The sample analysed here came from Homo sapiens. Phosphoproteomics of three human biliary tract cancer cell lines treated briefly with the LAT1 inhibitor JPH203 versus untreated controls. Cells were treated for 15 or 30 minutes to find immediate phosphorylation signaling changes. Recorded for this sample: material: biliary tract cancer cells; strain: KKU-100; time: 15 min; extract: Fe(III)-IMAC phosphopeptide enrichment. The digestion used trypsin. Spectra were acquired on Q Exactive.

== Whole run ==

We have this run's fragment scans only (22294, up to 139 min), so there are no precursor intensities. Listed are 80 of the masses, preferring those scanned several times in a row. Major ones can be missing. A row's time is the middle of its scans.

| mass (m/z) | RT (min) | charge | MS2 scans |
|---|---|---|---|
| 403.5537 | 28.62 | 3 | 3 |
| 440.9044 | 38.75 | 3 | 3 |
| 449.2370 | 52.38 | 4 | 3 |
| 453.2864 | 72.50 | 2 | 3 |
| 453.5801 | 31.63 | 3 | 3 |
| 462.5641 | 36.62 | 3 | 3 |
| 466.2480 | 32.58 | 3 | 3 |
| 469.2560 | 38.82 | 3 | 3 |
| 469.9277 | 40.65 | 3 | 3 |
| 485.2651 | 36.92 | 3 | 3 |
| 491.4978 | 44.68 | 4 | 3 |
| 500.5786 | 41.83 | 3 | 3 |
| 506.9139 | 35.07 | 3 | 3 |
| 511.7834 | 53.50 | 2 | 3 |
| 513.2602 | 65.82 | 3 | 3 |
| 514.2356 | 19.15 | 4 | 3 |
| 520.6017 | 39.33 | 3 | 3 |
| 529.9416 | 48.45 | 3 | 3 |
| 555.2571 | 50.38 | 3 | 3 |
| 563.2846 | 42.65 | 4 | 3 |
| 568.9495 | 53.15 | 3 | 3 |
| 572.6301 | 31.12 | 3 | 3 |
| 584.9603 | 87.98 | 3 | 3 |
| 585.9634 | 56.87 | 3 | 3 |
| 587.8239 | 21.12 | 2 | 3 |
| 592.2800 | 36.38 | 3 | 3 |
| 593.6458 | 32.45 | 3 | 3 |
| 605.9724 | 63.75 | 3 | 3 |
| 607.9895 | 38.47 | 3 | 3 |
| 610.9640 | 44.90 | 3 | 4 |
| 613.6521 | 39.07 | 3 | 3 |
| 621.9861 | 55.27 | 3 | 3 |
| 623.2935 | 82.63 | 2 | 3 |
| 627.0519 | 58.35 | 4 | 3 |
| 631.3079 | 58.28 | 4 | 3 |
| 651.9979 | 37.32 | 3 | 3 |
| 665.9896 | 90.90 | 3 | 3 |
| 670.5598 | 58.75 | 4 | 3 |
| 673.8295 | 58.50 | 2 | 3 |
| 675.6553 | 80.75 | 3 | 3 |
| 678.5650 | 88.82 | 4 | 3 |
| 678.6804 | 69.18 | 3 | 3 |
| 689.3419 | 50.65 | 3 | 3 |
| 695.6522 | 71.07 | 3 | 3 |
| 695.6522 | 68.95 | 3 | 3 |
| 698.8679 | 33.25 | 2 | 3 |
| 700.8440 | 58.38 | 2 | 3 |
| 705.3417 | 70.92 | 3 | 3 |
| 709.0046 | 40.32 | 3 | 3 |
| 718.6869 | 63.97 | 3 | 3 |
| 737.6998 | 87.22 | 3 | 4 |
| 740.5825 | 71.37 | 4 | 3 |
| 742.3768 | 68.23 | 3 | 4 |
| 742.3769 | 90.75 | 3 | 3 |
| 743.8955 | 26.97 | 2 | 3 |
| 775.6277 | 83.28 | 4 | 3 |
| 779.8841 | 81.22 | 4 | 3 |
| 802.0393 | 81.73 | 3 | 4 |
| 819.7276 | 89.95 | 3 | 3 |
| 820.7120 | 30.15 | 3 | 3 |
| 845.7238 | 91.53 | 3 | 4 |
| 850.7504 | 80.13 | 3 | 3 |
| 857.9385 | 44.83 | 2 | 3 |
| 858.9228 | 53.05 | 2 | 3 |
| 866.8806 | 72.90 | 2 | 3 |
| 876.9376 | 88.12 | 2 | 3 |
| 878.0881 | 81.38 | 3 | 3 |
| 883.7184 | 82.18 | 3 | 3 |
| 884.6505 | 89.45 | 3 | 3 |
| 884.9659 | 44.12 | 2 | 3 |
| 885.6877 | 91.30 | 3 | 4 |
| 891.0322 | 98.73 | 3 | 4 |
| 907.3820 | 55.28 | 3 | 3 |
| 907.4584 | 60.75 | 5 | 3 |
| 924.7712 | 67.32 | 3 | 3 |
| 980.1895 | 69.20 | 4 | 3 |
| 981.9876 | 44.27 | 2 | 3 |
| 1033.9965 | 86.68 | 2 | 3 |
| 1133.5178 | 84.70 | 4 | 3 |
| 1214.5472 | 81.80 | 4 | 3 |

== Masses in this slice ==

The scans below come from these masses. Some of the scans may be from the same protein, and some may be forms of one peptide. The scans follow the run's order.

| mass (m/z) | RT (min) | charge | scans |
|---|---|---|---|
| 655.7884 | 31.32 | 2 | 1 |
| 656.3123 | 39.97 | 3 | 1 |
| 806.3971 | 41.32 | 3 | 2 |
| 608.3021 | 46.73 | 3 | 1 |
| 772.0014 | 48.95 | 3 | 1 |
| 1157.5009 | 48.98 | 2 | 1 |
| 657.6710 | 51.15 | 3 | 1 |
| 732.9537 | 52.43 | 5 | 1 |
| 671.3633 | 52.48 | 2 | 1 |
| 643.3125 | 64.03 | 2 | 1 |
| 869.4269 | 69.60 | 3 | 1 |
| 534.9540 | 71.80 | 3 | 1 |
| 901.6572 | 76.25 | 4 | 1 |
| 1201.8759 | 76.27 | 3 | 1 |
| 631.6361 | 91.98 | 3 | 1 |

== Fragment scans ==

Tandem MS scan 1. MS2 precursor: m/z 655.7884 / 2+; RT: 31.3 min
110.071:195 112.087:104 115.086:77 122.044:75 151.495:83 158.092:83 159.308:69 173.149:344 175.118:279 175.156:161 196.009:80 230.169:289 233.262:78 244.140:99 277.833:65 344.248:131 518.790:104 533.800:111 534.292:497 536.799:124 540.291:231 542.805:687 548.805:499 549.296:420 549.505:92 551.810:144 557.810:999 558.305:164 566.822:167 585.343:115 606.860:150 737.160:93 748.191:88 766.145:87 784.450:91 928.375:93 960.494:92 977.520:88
Fragment ions: no ion series assigned
Suggested sequence: unidentified

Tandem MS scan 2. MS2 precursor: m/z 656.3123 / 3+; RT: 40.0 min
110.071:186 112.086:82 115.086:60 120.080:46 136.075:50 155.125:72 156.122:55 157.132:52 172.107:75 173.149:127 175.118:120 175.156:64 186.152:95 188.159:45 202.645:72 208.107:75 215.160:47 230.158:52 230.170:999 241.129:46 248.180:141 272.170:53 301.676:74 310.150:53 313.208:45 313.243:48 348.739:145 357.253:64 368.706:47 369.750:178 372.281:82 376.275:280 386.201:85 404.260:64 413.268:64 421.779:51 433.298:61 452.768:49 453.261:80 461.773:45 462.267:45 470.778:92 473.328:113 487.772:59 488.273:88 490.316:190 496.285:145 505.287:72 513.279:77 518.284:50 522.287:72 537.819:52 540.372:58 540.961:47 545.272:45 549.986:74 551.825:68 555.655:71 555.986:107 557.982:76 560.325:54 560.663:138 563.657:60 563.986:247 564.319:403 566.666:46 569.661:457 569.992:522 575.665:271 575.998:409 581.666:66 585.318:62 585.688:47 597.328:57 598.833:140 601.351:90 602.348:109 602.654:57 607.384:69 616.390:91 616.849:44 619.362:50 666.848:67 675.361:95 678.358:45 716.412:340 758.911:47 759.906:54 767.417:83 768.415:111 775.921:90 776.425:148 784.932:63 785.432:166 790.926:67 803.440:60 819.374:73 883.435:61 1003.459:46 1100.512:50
Fragment ions:
y1: 376.275
y2: 490.316
y3: 619.362
y4: 716.412
y3-H2O: 601.351
y3-NH3^2: 301.676
y5-H3PO4: 785.432
imm(R-NH3): 112.086
tag ion: 230.170
Suggested sequence: [TMT6plex]-M[Oxidation]LRRS[Phospho]DS[Phospho]PENK[TMT6plex]
Chance of being right: 90%
Other possibilities: none
Protein: WW domain-containing adapter protein with coiled-coil (WAC, Q9BTA9)

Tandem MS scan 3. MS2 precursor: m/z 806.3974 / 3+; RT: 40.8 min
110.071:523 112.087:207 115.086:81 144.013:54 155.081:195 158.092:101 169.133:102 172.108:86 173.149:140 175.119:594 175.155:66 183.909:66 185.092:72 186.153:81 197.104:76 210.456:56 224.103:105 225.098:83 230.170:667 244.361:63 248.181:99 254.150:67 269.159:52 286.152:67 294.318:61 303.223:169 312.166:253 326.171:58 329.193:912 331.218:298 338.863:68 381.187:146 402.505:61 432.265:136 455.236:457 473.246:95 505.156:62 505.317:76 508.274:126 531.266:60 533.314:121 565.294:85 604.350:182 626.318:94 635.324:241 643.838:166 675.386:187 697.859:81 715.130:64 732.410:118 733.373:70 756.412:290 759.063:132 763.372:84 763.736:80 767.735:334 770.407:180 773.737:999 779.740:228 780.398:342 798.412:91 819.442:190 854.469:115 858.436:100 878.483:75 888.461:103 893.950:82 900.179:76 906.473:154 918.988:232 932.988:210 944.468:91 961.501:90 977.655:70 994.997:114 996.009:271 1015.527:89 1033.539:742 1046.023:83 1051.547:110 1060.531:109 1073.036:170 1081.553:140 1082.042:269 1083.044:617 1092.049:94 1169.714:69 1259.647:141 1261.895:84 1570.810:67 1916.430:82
Fragment ions:
y1: 175.119
y3: 329.193
b1: 331.218
b2: 432.265
b3: 533.314
b4: 604.350
b5: 675.386
b6: 732.410
b7: 819.442
b8: 906.473
b11^2: 643.838
b14^2: 770.407
b17^2: 932.988
b18^2: 961.501
y1-NH3: 158.092
y3-NH3: 312.166
y5-H3PO4: 455.236
y8-H3PO4: 780.398
y11-H3PO4: 1033.539
y18-H3PO4^2: 858.436
y19-H3PO4^2: 893.950
y20-H3PO4^2: 944.468
y21-H3PO4^2: 994.997
b8-H2O: 888.461
b11-NH3^2: 635.324
b19-H3PO4^2: 996.009
a1: 303.223
a3: 505.317
a8: 878.483
precursor-H3PO4^3: 773.737
int(PG): 155.081
int(SH-CO): 197.104
int(SH): 225.098
int(PGV): 254.150
int(PVE): 326.171
imm(H): 110.071
imm(R-NH3): 112.087
tag ion: 230.170
Suggested sequence: [TMT6plex]-TTTAAGSSHSRPGVPVEGS[Phospho]PGR
Chance of being right: 99%
Other possibilities: none
Protein: Metal transporter CNNM3 (CNNM3, Q8NE01)

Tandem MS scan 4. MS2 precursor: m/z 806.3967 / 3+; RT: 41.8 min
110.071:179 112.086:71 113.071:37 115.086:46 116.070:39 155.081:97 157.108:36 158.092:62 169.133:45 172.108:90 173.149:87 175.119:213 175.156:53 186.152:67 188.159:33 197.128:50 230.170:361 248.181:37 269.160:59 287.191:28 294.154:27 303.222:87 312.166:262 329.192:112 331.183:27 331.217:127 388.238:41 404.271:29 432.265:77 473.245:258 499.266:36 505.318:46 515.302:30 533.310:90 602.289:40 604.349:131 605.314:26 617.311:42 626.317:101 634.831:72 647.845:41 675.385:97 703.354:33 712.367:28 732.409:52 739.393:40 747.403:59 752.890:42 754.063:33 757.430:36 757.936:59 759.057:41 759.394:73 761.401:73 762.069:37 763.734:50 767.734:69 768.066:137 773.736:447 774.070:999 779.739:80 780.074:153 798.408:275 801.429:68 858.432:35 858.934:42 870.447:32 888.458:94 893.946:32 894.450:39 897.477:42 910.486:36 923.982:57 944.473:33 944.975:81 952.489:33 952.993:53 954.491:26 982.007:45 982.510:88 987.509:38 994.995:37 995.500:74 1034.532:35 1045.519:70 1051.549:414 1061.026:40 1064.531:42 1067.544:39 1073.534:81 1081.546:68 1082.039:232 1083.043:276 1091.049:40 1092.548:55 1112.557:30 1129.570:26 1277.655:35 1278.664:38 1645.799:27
The same precursor as scan 3. A modification may sit on another residue here, which would move the fragments between the two sites. Shared peaks include scan 3's b1, b2, b3, b4, b5, b6, y1 and y3.
Fragment ions:
y1: 175.119
y3: 329.192
y5: 473.245
y6: 602.289
y8: 798.408
y9: 897.477
y10: 954.491
y11: 1051.549
y13^2: 647.845
b1: 331.217
b2: 432.265
b3: 533.310
b4: 604.349
b5: 675.385
b6: 732.409
y1-H2O: 157.108
y1-NH3: 158.092
y3-NH3: 312.166
y11-NH3: 1034.532
y13-NH3: 1277.655
y18-H3PO4^2: 858.432
y19-H3PO4^2: 893.946
y20-H3PO4^2: 944.473
y21-H3PO4^2: 994.995
b3-H2O: 515.302
b7-H3PO4: 801.429
b8-H3PO4: 888.458
b10-H3PO4: 1112.557
b11-H3PO4^2: 634.831
b14-H3PO4^2: 761.401
b17-H3PO4^2: 923.982
b18-H3PO4^2: 952.489
a1: 303.222
a2: 404.271
a3: 505.318
precursor-H3PO4^3: 773.736
int(PG): 155.081
int(VP-CO): 169.133
int(VP): 197.128
imm(H): 110.071
imm(R-NH3): 112.086
tag ion: 230.170
precursor-H3PO4^3 13C: 774.070
y18-H3PO4^2 13C: 858.934
y19-H3PO4^2 13C: 894.450
b18-H3PO4^2 13C: 952.993
y21-H3PO4^2 13C: 995.500
y13-NH3 13C: 1278.664
Suggested sequence: [TMT6plex]-TTTAAGS[Phospho]SHSRPGVPVEGSPGR
Chance of being right: 70%
Other possibilities: [TMT6plex]-TTTAAGSS[Phospho]HSRPGVPVEGSPGR - 25%
The doubt is over which residue is modified.
Protein: Metal transporter CNNM3 (CNNM3, Q8NE01)

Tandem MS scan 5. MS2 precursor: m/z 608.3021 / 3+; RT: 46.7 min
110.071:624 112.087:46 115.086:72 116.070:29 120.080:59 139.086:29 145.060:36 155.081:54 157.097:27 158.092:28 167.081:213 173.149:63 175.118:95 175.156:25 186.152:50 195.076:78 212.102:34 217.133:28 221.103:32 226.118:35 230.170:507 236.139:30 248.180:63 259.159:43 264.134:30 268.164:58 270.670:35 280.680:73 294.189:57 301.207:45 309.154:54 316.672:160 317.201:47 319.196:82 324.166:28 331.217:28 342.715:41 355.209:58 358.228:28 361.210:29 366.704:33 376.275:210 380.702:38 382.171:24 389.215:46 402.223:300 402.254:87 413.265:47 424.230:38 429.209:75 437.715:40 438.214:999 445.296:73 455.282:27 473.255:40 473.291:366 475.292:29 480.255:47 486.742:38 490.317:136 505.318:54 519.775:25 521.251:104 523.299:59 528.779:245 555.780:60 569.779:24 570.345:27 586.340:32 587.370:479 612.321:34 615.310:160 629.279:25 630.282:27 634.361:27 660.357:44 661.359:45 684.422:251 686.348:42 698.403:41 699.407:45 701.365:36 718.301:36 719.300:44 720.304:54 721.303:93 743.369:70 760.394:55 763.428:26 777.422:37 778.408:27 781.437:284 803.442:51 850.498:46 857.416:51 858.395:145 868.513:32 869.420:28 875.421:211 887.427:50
Fragment ions:
y1: 376.275
y2: 490.317
y3: 587.370
y3^2: 294.189
y4: 684.422
y4^2: 342.715
b1: 361.210
b2^2: 259.159
b3^2: 316.672
b5: 760.394
b5^2: 380.702
b6: 875.421
b6^2: 438.214
b7^2: 486.742
y2-NH3: 473.291
y3-NH3: 570.345
y6-H3PO4: 850.498
b3-NH3: 615.310
b4-NH3: 686.348
b5-NH3: 743.369
b6-H2O: 857.416
b6-NH3: 858.395
b6-H2O^2: 429.209
b8-H3PO4^2: 521.251
b9-H3PO4^2: 569.779
int(PN): 212.102
int(PPN): 309.154
imm(R-NH3): 112.087
tag ion: 230.170
Suggested sequence: [TMT6plex]-MRDAGDPS[Phospho]PPNK[TMT6plex]
Chance of being right: 99%
Other possibilities: none
Protein: WW domain-containing adapter protein with coiled-coil (WAC, Q9BTA9)

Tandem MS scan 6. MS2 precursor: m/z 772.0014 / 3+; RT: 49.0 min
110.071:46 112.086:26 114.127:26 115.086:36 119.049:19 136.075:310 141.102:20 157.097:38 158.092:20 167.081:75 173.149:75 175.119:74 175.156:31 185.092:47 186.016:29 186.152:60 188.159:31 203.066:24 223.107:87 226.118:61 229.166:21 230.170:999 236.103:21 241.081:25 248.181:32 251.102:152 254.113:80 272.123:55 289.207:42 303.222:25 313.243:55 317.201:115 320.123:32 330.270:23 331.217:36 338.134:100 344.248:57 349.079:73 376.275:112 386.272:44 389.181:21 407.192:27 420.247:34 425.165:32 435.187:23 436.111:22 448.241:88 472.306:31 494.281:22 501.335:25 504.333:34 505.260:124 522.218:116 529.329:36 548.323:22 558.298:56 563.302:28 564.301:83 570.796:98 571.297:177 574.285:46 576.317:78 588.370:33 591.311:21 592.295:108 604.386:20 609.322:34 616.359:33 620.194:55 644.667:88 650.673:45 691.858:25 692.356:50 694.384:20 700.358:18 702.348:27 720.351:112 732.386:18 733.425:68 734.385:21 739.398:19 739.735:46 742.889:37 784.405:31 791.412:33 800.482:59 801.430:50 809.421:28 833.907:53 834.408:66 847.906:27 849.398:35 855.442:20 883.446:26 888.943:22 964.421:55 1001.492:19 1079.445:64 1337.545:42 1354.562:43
Fragment ions:
y1: 186.016
y2: 349.079
y3: 436.111
y5: 620.194
b1: 317.201
b2: 448.241
b3: 505.260
b4: 592.295
b5: 720.351
b6: 849.398
b7: 964.421
b8: 1079.445
b11: 1337.545
b12^2: 847.906
y2-H3PO4: 251.102
y3-H3PO4: 338.134
y4-H3PO4: 425.165
y5-H3PO4: 522.218
b4-H2O: 574.285
b5-H2O: 702.348
a1: 289.207
a2: 420.247
a4: 564.301
a5: 692.356
int(PSS-H2O): 254.113
int(PSS): 272.123
int(PSSY): 435.187
int(GNK[TMT6plex]): 529.329
int(SGNK[TMT6plex]): 616.359
imm(Y): 136.075
tag ion: 230.170
Suggested sequence: [TMT6plex]-SMGSQEDDSGNK[TMT6plex]PSSYS[Phospho]
Chance of being right: 95%
Other possibilities: none
Protein: COP9 signalosome complex subunit 3 (COPS3, Q9UNS2)

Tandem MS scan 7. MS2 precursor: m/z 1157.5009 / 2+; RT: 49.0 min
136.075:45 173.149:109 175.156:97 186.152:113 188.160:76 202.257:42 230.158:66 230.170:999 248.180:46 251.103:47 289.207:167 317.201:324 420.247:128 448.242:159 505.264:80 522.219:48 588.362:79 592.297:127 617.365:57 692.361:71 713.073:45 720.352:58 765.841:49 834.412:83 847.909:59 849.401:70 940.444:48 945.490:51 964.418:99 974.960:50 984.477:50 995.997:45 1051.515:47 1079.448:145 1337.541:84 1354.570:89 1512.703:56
Fragment ions:
b1: 317.201
b2: 448.242
b3: 505.264
b4: 592.297
b5: 720.352
b6: 849.401
b7: 964.418
b8: 1079.448
b11: 1337.541
b12^2: 847.909
y2-H2O: 251.103
y5-H3PO4: 522.219
a1: 289.207
a2: 420.247
a5: 692.361
imm(Y): 136.075
tag ion: 230.170
Suggested sequence: [TMT6plex]-SMGSQEDDSGNK[TMT6plex]PSS[Phospho]YS
Chance of being right: 40%
Other possibilities: [TMT6plex]-SMGSQEDDSGNK[TMT6plex]PSSYS[Phospho] - 30%; [TMT6plex]-SMGSQEDDSGNK[TMT6plex]PS[Phospho]SYS - 25%
The doubt is over which residue is modified.
Protein: COP9 signalosome complex subunit 3 (COPS3, Q9UNS2)

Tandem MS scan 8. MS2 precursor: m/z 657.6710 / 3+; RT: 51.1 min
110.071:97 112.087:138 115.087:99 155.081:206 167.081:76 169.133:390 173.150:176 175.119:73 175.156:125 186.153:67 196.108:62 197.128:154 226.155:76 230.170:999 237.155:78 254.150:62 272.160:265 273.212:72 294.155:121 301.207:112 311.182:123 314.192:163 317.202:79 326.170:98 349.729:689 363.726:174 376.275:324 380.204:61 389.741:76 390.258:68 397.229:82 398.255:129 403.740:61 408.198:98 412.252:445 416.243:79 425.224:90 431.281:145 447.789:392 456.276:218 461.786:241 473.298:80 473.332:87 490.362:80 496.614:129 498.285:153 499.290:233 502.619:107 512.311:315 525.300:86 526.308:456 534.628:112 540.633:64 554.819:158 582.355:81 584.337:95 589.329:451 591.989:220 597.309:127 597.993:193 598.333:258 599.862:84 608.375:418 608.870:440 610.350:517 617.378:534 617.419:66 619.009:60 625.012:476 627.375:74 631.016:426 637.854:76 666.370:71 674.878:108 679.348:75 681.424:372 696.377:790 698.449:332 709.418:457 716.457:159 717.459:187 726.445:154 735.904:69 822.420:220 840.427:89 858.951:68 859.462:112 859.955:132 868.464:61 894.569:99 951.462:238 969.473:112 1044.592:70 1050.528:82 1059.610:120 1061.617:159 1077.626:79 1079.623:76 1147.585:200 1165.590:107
Fragment ions:
y3: 272.160
y7: 696.377
b1: 317.202
b2: 473.298
b2^2: 237.155
b4: 627.375
b4^2: 314.192
b5: 726.445
b5^2: 363.726
b6^2: 412.252
b7^2: 461.786
b8^2: 526.308
b9^2: 554.819
y3-H2O: 254.150
y7-NH3: 679.348
y9-H3PO4: 822.420
y10-H3PO4: 951.462
y11-H3PO4: 1050.528
y12-H3PO4: 1147.585
b2-NH3: 456.276
b4-NH3: 610.350
b5-NH3: 709.418
b6-NH3^2: 403.740
b10-H3PO4^2: 589.329
b11-H3PO4^2: 637.854
b12-H3PO4^2: 666.370
a5: 698.449
precursor-H3PO4^3: 625.012
int(RPG): 311.182
int(PVE): 326.170
int(PGRN): 425.224
imm(R-NH3): 112.087
tag ion: 230.170
Suggested sequence: [TMT6plex]-SRPGVPVEGS[Phospho]PGRNPGV
Chance of being right: 99%
Other possibilities: none
Protein: Metal transporter CNNM3 (CNNM3, Q8NE01)

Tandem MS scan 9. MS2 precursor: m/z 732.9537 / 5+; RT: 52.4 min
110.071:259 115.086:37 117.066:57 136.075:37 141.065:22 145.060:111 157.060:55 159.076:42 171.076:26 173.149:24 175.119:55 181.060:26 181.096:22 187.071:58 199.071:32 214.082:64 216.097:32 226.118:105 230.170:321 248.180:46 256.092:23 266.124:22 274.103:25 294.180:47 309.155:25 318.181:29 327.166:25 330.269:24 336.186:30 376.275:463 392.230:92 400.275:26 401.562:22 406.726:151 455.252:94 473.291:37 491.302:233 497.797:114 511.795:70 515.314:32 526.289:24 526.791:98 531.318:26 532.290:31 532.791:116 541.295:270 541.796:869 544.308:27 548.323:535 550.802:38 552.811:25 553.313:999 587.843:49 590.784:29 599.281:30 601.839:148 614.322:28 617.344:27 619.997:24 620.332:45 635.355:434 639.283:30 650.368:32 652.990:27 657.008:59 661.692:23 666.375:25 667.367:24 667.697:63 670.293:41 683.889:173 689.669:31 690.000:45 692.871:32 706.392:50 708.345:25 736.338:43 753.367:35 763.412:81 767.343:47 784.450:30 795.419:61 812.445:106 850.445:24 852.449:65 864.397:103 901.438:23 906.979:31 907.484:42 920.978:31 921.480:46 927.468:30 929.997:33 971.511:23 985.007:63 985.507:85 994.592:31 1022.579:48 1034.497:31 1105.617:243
Fragment ions:
y1: 376.275
y2: 491.302
y3: 548.323
y4: 635.355
y4^2: 318.181
y5: 706.392
y6: 763.412
y7: 850.445
b2: 515.314
b5: 812.445
b5^2: 406.726
b6^2: 455.252
b7: 1022.579
b7^2: 511.795
b14^2: 901.438
b16^3: 689.669
y2-H2O: 473.291
y4-H2O: 617.344
b4-NH3: 666.375
b5-NH3: 795.419
b8-H3PO4: 1105.617
b8-H3PO4^2: 553.313
b9-H3PO4^2: 601.839
b10-H3PO4^2: 650.368
b14-H3PO4^2: 852.449
b15-H3PO4^2: 920.978
b16-H3PO4^2: 985.007
a5: 784.450
a7: 994.592
int(GS-CO): 117.066
int(TG-H2O): 141.065
int(GS): 145.060
int(TG): 159.076
int(GE): 187.071
int(SGA): 216.097
int(QP): 226.118
int(SGE-H2O): 256.092
int(HQ): 266.124
int(SGE): 274.103
int(PQT-H2O): 309.155
int(PQT): 327.166
int(PPPSYG): 599.281
int(PPSYGH): 639.283
int(PSYGHQ): 670.293
imm(H): 110.071
imm(Y): 136.075
tag ion: 230.170
b16^3 13C: 690.000
b15-H3PO4^2 13C: 921.480
b16-H3PO4^2 13C: 985.507
Suggested sequence: [TMT6plex]-ERPAEPLT[Phospho]PPPSYGHQPQTGSGESSGASGDK[TMT6plex] picked at isotope +1
Chance of being right: 99%
Other possibilities: none
Protein: Transforming growth factor beta-1-induced transcript 1 protein (TGFB1I1, O43294)

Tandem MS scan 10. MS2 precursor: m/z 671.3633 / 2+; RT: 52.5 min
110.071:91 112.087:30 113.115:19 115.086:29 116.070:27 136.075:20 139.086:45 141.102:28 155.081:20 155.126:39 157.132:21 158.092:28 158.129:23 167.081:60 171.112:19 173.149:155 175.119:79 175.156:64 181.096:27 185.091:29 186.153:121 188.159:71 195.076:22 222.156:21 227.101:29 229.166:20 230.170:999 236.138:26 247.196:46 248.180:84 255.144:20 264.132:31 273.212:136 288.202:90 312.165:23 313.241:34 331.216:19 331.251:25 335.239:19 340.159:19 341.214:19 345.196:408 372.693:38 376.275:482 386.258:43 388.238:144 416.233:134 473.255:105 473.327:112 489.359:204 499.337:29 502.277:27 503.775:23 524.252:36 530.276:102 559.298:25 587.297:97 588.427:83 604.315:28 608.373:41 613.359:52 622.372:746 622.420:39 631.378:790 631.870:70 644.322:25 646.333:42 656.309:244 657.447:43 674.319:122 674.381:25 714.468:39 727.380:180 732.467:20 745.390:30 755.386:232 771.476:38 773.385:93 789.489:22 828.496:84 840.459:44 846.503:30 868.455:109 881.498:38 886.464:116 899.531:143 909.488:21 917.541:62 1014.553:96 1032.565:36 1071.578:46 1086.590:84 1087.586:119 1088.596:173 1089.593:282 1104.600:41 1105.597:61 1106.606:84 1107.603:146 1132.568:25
Fragment ions:
y1: 376.275
y2: 489.359
y3: 588.427
b1: 345.196
b2: 416.233
b3: 473.255
b4: 530.276
b5: 587.297
y4-H3PO4: 657.447
y5-H3PO4: 714.468
b7-H3PO4: 755.386
a2: 388.238
precursor-H3PO4^2: 622.372
tag ion: 230.170
Suggested sequence: [TMT6plex]-DAGGGS[Phospho]VLK[TMT6plex]
Chance of being right: 99%
Other possibilities: none
Protein: Histamine H1 receptor (HRH1, P35367)

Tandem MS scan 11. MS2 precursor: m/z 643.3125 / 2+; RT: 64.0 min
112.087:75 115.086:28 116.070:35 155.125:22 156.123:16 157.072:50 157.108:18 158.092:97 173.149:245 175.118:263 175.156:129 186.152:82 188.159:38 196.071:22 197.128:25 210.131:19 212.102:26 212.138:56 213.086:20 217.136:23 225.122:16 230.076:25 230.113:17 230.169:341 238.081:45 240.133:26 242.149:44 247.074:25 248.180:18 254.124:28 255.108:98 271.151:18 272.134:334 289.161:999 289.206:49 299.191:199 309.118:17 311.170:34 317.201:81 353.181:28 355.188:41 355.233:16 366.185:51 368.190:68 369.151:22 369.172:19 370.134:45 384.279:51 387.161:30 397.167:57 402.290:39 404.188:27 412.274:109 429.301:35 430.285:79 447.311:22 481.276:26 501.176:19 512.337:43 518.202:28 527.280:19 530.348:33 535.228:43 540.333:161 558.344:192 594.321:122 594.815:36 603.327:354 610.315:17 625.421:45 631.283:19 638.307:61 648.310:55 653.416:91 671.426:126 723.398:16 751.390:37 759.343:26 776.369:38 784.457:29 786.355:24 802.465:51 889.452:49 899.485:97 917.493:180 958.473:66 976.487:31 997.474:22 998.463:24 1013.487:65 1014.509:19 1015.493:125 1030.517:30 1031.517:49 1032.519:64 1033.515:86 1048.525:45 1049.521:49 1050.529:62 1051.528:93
Fragment ions:
y1: 175.118
y2: 289.161
y3: 404.188
y4: 535.228
y5: 648.310
y6: 776.369
y7: 889.452
b1: 397.167
b3: 638.307
b4: 751.390
y1-H2O: 157.108
y1-NH3: 158.092
y2-H2O: 271.151
y2-NH3: 272.134
y3-NH3: 387.161
y4-NH3: 518.202
y5-NH3: 631.283
y6-NH3: 759.343
b2-H3PO4: 412.274
b3-H3PO4: 540.333
b4-H3PO4: 653.416
b5-H3PO4: 784.457
b6-H3PO4: 899.485
a1: 369.172
a3: 610.315
a4: 723.398
precursor-H3PO4^2: 594.321
int(LQL): 355.233
imm(R-NH3): 112.087
tag ion: 230.169
Suggested sequence: [TMT6plex]-S[Phospho]LQLMDNR
Chance of being right: 99%
Other possibilities: none
Protein: Dedicator of cytokinesis protein 5 (DOCK5, Q9H7D0)

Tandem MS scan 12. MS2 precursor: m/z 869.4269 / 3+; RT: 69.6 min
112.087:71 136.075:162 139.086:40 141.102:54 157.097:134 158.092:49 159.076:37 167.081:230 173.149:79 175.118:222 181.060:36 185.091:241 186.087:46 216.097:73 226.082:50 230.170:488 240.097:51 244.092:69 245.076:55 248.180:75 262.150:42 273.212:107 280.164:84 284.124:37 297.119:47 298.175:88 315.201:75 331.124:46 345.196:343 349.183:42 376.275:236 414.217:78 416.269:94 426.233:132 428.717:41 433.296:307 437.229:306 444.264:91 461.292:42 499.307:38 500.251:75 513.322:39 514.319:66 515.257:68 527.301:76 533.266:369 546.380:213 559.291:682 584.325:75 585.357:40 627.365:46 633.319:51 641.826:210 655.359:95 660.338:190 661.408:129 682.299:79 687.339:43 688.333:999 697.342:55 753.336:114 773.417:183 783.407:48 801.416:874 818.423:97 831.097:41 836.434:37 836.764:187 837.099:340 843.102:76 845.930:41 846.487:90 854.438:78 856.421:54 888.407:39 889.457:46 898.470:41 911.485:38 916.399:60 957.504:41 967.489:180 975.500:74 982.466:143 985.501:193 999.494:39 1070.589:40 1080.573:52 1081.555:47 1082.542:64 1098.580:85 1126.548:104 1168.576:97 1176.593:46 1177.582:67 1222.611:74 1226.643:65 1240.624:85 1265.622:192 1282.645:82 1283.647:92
Fragment ions:
y1: 175.118
y2: 262.150
y3: 349.183
y5: 533.266
y8^2: 437.229
b1: 345.196
b2: 444.264
b3: 559.291
b4: 688.333
b5: 801.416
b6: 898.470
b7: 985.501
b8: 1098.580
b9: 1226.643
y1-NH3: 158.092
y5-H2O: 515.257
y8-NH3: 856.421
y8-NH3^2: 428.717
y10-H3PO4: 999.494
y10-H3PO4^2: 500.251
y13-H3PO4: 1282.645
y13-H3PO4^2: 641.826
y13-NH3^2: 682.299
y17-H3PO4^2: 854.438
y19-H3PO4^2: 975.500
y21-H3PO4^2: 1082.542
b5-H2O: 783.407
b7-H2O: 967.489
b8-H2O: 1080.573
a2: 416.269
a4: 660.338
a5: 773.417
a7: 957.504
a8: 1070.589
precursor-H3PO4^3: 836.764
int(VG): 157.097
int(PS-H2O): 167.081
int(PS): 185.091
int(DE): 245.076
int(LPS-H2O): 280.164
int(LPS): 298.175
int(PSLQ): 426.233
imm(R-NH3): 112.087
tag ion: 230.170
precursor-H3PO4^3 13C: 837.099
y13-H3PO4 13C: 1283.647
Suggested sequence: [TMT6plex]-DVDELPSLQPSVGS[Phospho]PSRPSSSR
Chance of being right: 98%
Other possibilities: none
Protein: Striatin (STRN, O43815)

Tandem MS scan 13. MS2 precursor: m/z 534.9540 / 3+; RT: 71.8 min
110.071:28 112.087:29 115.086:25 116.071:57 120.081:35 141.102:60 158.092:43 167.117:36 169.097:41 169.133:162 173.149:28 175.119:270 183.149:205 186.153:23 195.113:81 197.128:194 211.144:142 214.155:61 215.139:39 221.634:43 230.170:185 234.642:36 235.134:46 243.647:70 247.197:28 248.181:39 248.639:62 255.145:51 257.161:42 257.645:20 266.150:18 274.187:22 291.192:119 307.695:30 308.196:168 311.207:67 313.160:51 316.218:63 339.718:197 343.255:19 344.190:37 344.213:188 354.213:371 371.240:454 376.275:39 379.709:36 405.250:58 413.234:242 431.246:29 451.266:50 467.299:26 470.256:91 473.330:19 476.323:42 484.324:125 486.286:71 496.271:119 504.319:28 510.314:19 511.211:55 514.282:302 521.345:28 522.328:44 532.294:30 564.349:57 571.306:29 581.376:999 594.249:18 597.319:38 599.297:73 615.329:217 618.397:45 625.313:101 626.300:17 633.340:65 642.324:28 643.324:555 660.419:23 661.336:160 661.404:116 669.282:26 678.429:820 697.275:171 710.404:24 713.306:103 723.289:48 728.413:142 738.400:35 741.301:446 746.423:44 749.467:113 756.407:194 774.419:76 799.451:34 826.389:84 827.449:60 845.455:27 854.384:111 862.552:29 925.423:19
Fragment ions:
y1: 175.119
y2: 274.187
y3: 371.240
y4: 484.324
y5: 581.376
y5^2: 291.192
y6: 678.429
y6^2: 339.718
y7: 749.467
y8: 862.552
b1: 344.213
b2: 511.211
b4: 741.301
b5: 854.384
b6: 925.423
y1-NH3: 158.092
y2-NH3: 257.161
y3-NH3: 354.213
y4-NH3: 467.299
y5-NH3: 564.349
y6-NH3: 661.404
b2-H3PO4: 413.234
b3-H3PO4: 514.282
b3-H2O: 594.249
b4-H3PO4: 643.324
b4-H2O: 723.289
b5-H3PO4: 756.407
b6-H3PO4: 827.449
a1: 316.218
a4: 713.306
a5: 826.389
int(AP-CO): 141.102
int(PP-CO): 167.117
int(AP): 169.097
int(PV-CO): 169.133
int(PL-CO): 183.149
int(PP): 195.113
int(PV): 197.128
int(PL): 211.144
int(APP): 266.150
int(PPL): 308.196
int(PPLP): 405.250
int(PPLPV): 504.319
imm(R-NH3): 112.087
tag ion: 230.170
Suggested sequence: [TMT6plex]-NS[Phospho]TELAPPLPVR
Chance of being right: 95%
Other possibilities: none
Protein: Dedicator of cytokinesis protein 5 (DOCK5, Q9H7D0)

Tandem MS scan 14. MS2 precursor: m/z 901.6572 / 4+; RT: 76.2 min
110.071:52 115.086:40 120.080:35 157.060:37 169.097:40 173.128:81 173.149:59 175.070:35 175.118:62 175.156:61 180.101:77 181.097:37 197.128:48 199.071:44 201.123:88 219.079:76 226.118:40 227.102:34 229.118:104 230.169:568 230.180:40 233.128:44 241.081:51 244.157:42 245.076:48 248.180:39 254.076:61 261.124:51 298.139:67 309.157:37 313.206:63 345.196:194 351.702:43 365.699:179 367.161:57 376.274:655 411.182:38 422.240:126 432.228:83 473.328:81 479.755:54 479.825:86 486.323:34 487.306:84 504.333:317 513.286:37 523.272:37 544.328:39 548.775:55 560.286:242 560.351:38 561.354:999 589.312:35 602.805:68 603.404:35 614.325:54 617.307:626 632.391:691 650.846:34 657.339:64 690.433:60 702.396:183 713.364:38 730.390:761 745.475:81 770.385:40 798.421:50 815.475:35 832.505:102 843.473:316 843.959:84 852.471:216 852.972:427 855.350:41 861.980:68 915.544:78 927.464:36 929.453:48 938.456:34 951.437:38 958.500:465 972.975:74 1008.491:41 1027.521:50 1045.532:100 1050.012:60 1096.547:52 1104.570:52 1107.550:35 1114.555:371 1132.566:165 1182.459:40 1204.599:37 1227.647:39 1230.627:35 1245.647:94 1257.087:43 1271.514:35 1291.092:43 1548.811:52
Fragment ions:
y1: 376.274
y2: 504.333
y3: 561.354
y4: 632.391
y5: 745.475
y6: 832.505
b1: 345.196
b2: 432.228
b3: 560.286
b4: 617.307
b5: 730.390
b6: 843.473
b7: 958.500
b8: 1045.532
b9: 1132.566
b10: 1245.647
y2-H2O: 486.323
y2-NH3: 487.306
y2-NH3^2: 244.157
y3-NH3: 544.328
y6-NH3: 815.475
y16-H3PO4^2: 938.456
b5-NH3: 713.364
b8-H2O: 1027.521
b9-H2O: 1114.555
b10-H2O: 1227.647
a4: 589.312
a5: 702.396
a9: 1104.570
int(SS-H2O): 157.060
int(SL-CO): 173.128
int(SS): 175.070
int(SL): 201.123
int(M[Oxidation]A): 219.079
int(LD): 229.118
int(ED): 245.076
int(LM[Oxidation]): 261.124
tag ion: 230.169
Suggested sequence: [TMT6plex]-DSQGLLDSSLM[Oxidation]AS[Phospho]GTAS[Phospho]RSEDEESLAGQK[TMT6plex]
Chance of being right: 25%
Other possibilities: [TMT6plex]-DSQGLLDSSLM[Oxidation]AS[Phospho]GTASRS[Phospho]EDEESLAGQK[TMT6plex] - 25%; [TMT6plex]-DSQGLLDSSLM[Oxidation]AS[Phospho]GT[Phospho]ASRSEDEESLAGQK[TMT6plex] - 20%; [TMT6plex]-DSQGLLDSSLM[Oxidation]ASGTAS[Phospho]RS[Phospho]EDEESLAGQK[TMT6plex] - 10%
The doubt is over which residue is modified.
Protein: Microspherule protein 1 (MCRS1, Q96EZ8)

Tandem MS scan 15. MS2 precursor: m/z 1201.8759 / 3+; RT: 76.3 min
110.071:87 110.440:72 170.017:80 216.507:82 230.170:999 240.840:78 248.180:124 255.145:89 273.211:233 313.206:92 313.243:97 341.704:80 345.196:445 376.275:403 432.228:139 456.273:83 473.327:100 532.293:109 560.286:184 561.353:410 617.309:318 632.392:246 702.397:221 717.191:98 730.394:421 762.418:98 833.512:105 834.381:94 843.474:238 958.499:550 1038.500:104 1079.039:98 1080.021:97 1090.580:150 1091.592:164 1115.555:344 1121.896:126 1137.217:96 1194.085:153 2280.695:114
Fragment ions:
y1: 376.275
y3: 561.353
y4: 632.392
y8: 1090.580
b1: 345.196
b2: 432.228
b3: 560.286
b4: 617.309
b5: 730.394
b6: 843.474
b7: 958.499
a3: 532.293
a5: 702.397
tag ion: 230.170
y8 13C: 1091.592
Suggested sequence: [TMT6plex]-DSQGLLDSS[Phospho]LM[Oxidation]ASGTASRS[Phospho]EDEESLAGQK[TMT6plex]
Chance of being right: 10%
Other possibilities: [TMT6plex]-DSQGLLDSS[Phospho]LM[Oxidation]AS[Phospho]GTASRSEDEESLAGQK[TMT6plex] - 10%; [TMT6plex]-DSQGLLDSS[Phospho]LM[Oxidation]ASGTAS[Phospho]RSEDEESLAGQK[TMT6plex] - 10%; [TMT6plex]-DSQGLLDS[Phospho]SLM[Oxidation]ASGTASRS[Phospho]EDEESLAGQK[TMT6plex] - 5%
The doubt is over which residue is modified.
Protein: Microspherule protein 1 (MCRS1, Q96EZ8), if the peptide is right

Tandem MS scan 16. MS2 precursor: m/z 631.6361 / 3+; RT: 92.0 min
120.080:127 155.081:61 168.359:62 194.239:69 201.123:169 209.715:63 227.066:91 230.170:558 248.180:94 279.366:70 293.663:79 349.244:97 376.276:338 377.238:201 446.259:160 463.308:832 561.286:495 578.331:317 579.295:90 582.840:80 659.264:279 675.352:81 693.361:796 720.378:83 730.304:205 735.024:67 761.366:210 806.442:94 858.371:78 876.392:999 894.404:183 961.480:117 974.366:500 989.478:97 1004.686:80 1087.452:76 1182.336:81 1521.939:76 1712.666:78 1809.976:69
Fragment ions:
y1: 376.276
y2: 463.308
y3: 578.331
y4: 693.361
y5: 806.442
b1: 377.238
b3: 659.264
b4: 730.304
b6: 974.366
b7: 1087.452
y4-H2O: 675.352
b2-H3PO4: 446.259
b3-H3PO4: 561.286
b5-H3PO4: 761.366
b6-H3PO4: 876.392
b7-H3PO4: 989.478
a1: 349.244
imm(F): 120.080
tag ion: 230.170
Suggested sequence: [TMT6plex]-FS[Phospho]DAEDLIDDSK[TMT6plex]
Chance of being right: 99%
Other possibilities: none
Protein: Microspherule protein 1 (MCRS1, Q96EZ8)

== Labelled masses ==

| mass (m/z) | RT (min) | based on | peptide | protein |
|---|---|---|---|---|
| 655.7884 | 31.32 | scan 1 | no label | - |
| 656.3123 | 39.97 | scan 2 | [TMT6plex]-M[Oxidation]LRRS[Phospho]DS[Phospho]PENK[TMT6plex] | WAC |
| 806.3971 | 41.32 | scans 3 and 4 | [TMT6plex]-TTTAAGSSHSRPGVPVEGS[Phospho]PGR | CNNM3 |
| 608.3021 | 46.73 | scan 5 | [TMT6plex]-MRDAGDPS[Phospho]PPNK[TMT6plex] | WAC |
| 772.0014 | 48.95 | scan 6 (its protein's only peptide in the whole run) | [TMT6plex]-SMGSQEDDSGNK[TMT6plex]PSSYS[Phospho] | COPS3 (rests on one peptide) |
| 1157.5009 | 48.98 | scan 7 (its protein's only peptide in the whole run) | [TMT6plex]-SMGSQEDDSGNK[TMT6plex]PSS[Phospho]YS (site uncertain) | COPS3 (rests on one peptide) |
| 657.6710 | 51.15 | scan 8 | [TMT6plex]-SRPGVPVEGS[Phospho]PGRNPGV | CNNM3 |
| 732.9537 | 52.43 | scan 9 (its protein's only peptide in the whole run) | [TMT6plex]-ERPAEPLT[Phospho]PPPSYGHQPQTGSGESSGASGDK[TMT6plex] picked at isotope +1 | TGFB1I1 (rests on one peptide) |
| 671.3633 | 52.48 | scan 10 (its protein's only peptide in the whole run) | [TMT6plex]-DAGGGS[Phospho]VLK[TMT6plex] | HRH1 (rests on one peptide) |
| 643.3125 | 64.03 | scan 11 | [TMT6plex]-S[Phospho]LQLMDNR | DOCK5 |
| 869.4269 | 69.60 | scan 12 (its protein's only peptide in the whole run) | [TMT6plex]-DVDELPSLQPSVGS[Phospho]PSRPSSSR | STRN (rests on one peptide) |
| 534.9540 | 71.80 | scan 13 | [TMT6plex]-NS[Phospho]TELAPPLPVR | DOCK5 |
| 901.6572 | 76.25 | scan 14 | [TMT6plex]-DSQGLLDSSLM[Oxidation]AS[Phospho]GTAS[Phospho]RSEDEESLAGQK[TMT6plex] (site uncertain) | MCRS1 |
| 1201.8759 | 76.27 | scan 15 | [TMT6plex]-DSQGLLDSS[Phospho]LM[Oxidation]ASGTASRS[Phospho]EDEESLAGQK[TMT6plex] (only a guess) | MCRS1, if the peptide is right |
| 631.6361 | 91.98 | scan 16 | [TMT6plex]-FS[Phospho]DAEDLIDDSK[TMT6plex] | MCRS1 |

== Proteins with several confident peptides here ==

- Scans 2 and 5: 2 peptides of WW domain-containing adapter protein with coiled-coil (WAC, Q9BTA9). These scans cover residues 46-68 of its 647 residues.
- Scans 3, 4 and 8: 2 peptides of Metal transporter CNNM3 (CNNM3, Q8NE01). These scans cover residues 682-707 of its 707 residues.
- Scans 11 and 13: 2 peptides of Dedicator of cytokinesis protein 5 (DOCK5, Q9H7D0). These scans cover residues 1766-1773 and 1833-1844 of its 1870 residues.
- Scans 14 and 16: 2 peptides of Microspherule protein 1 (MCRS1, Q96EZ8). These scans cover residues 4-32 and 281-292 of its 462 residues. Scan 15 may belong here too.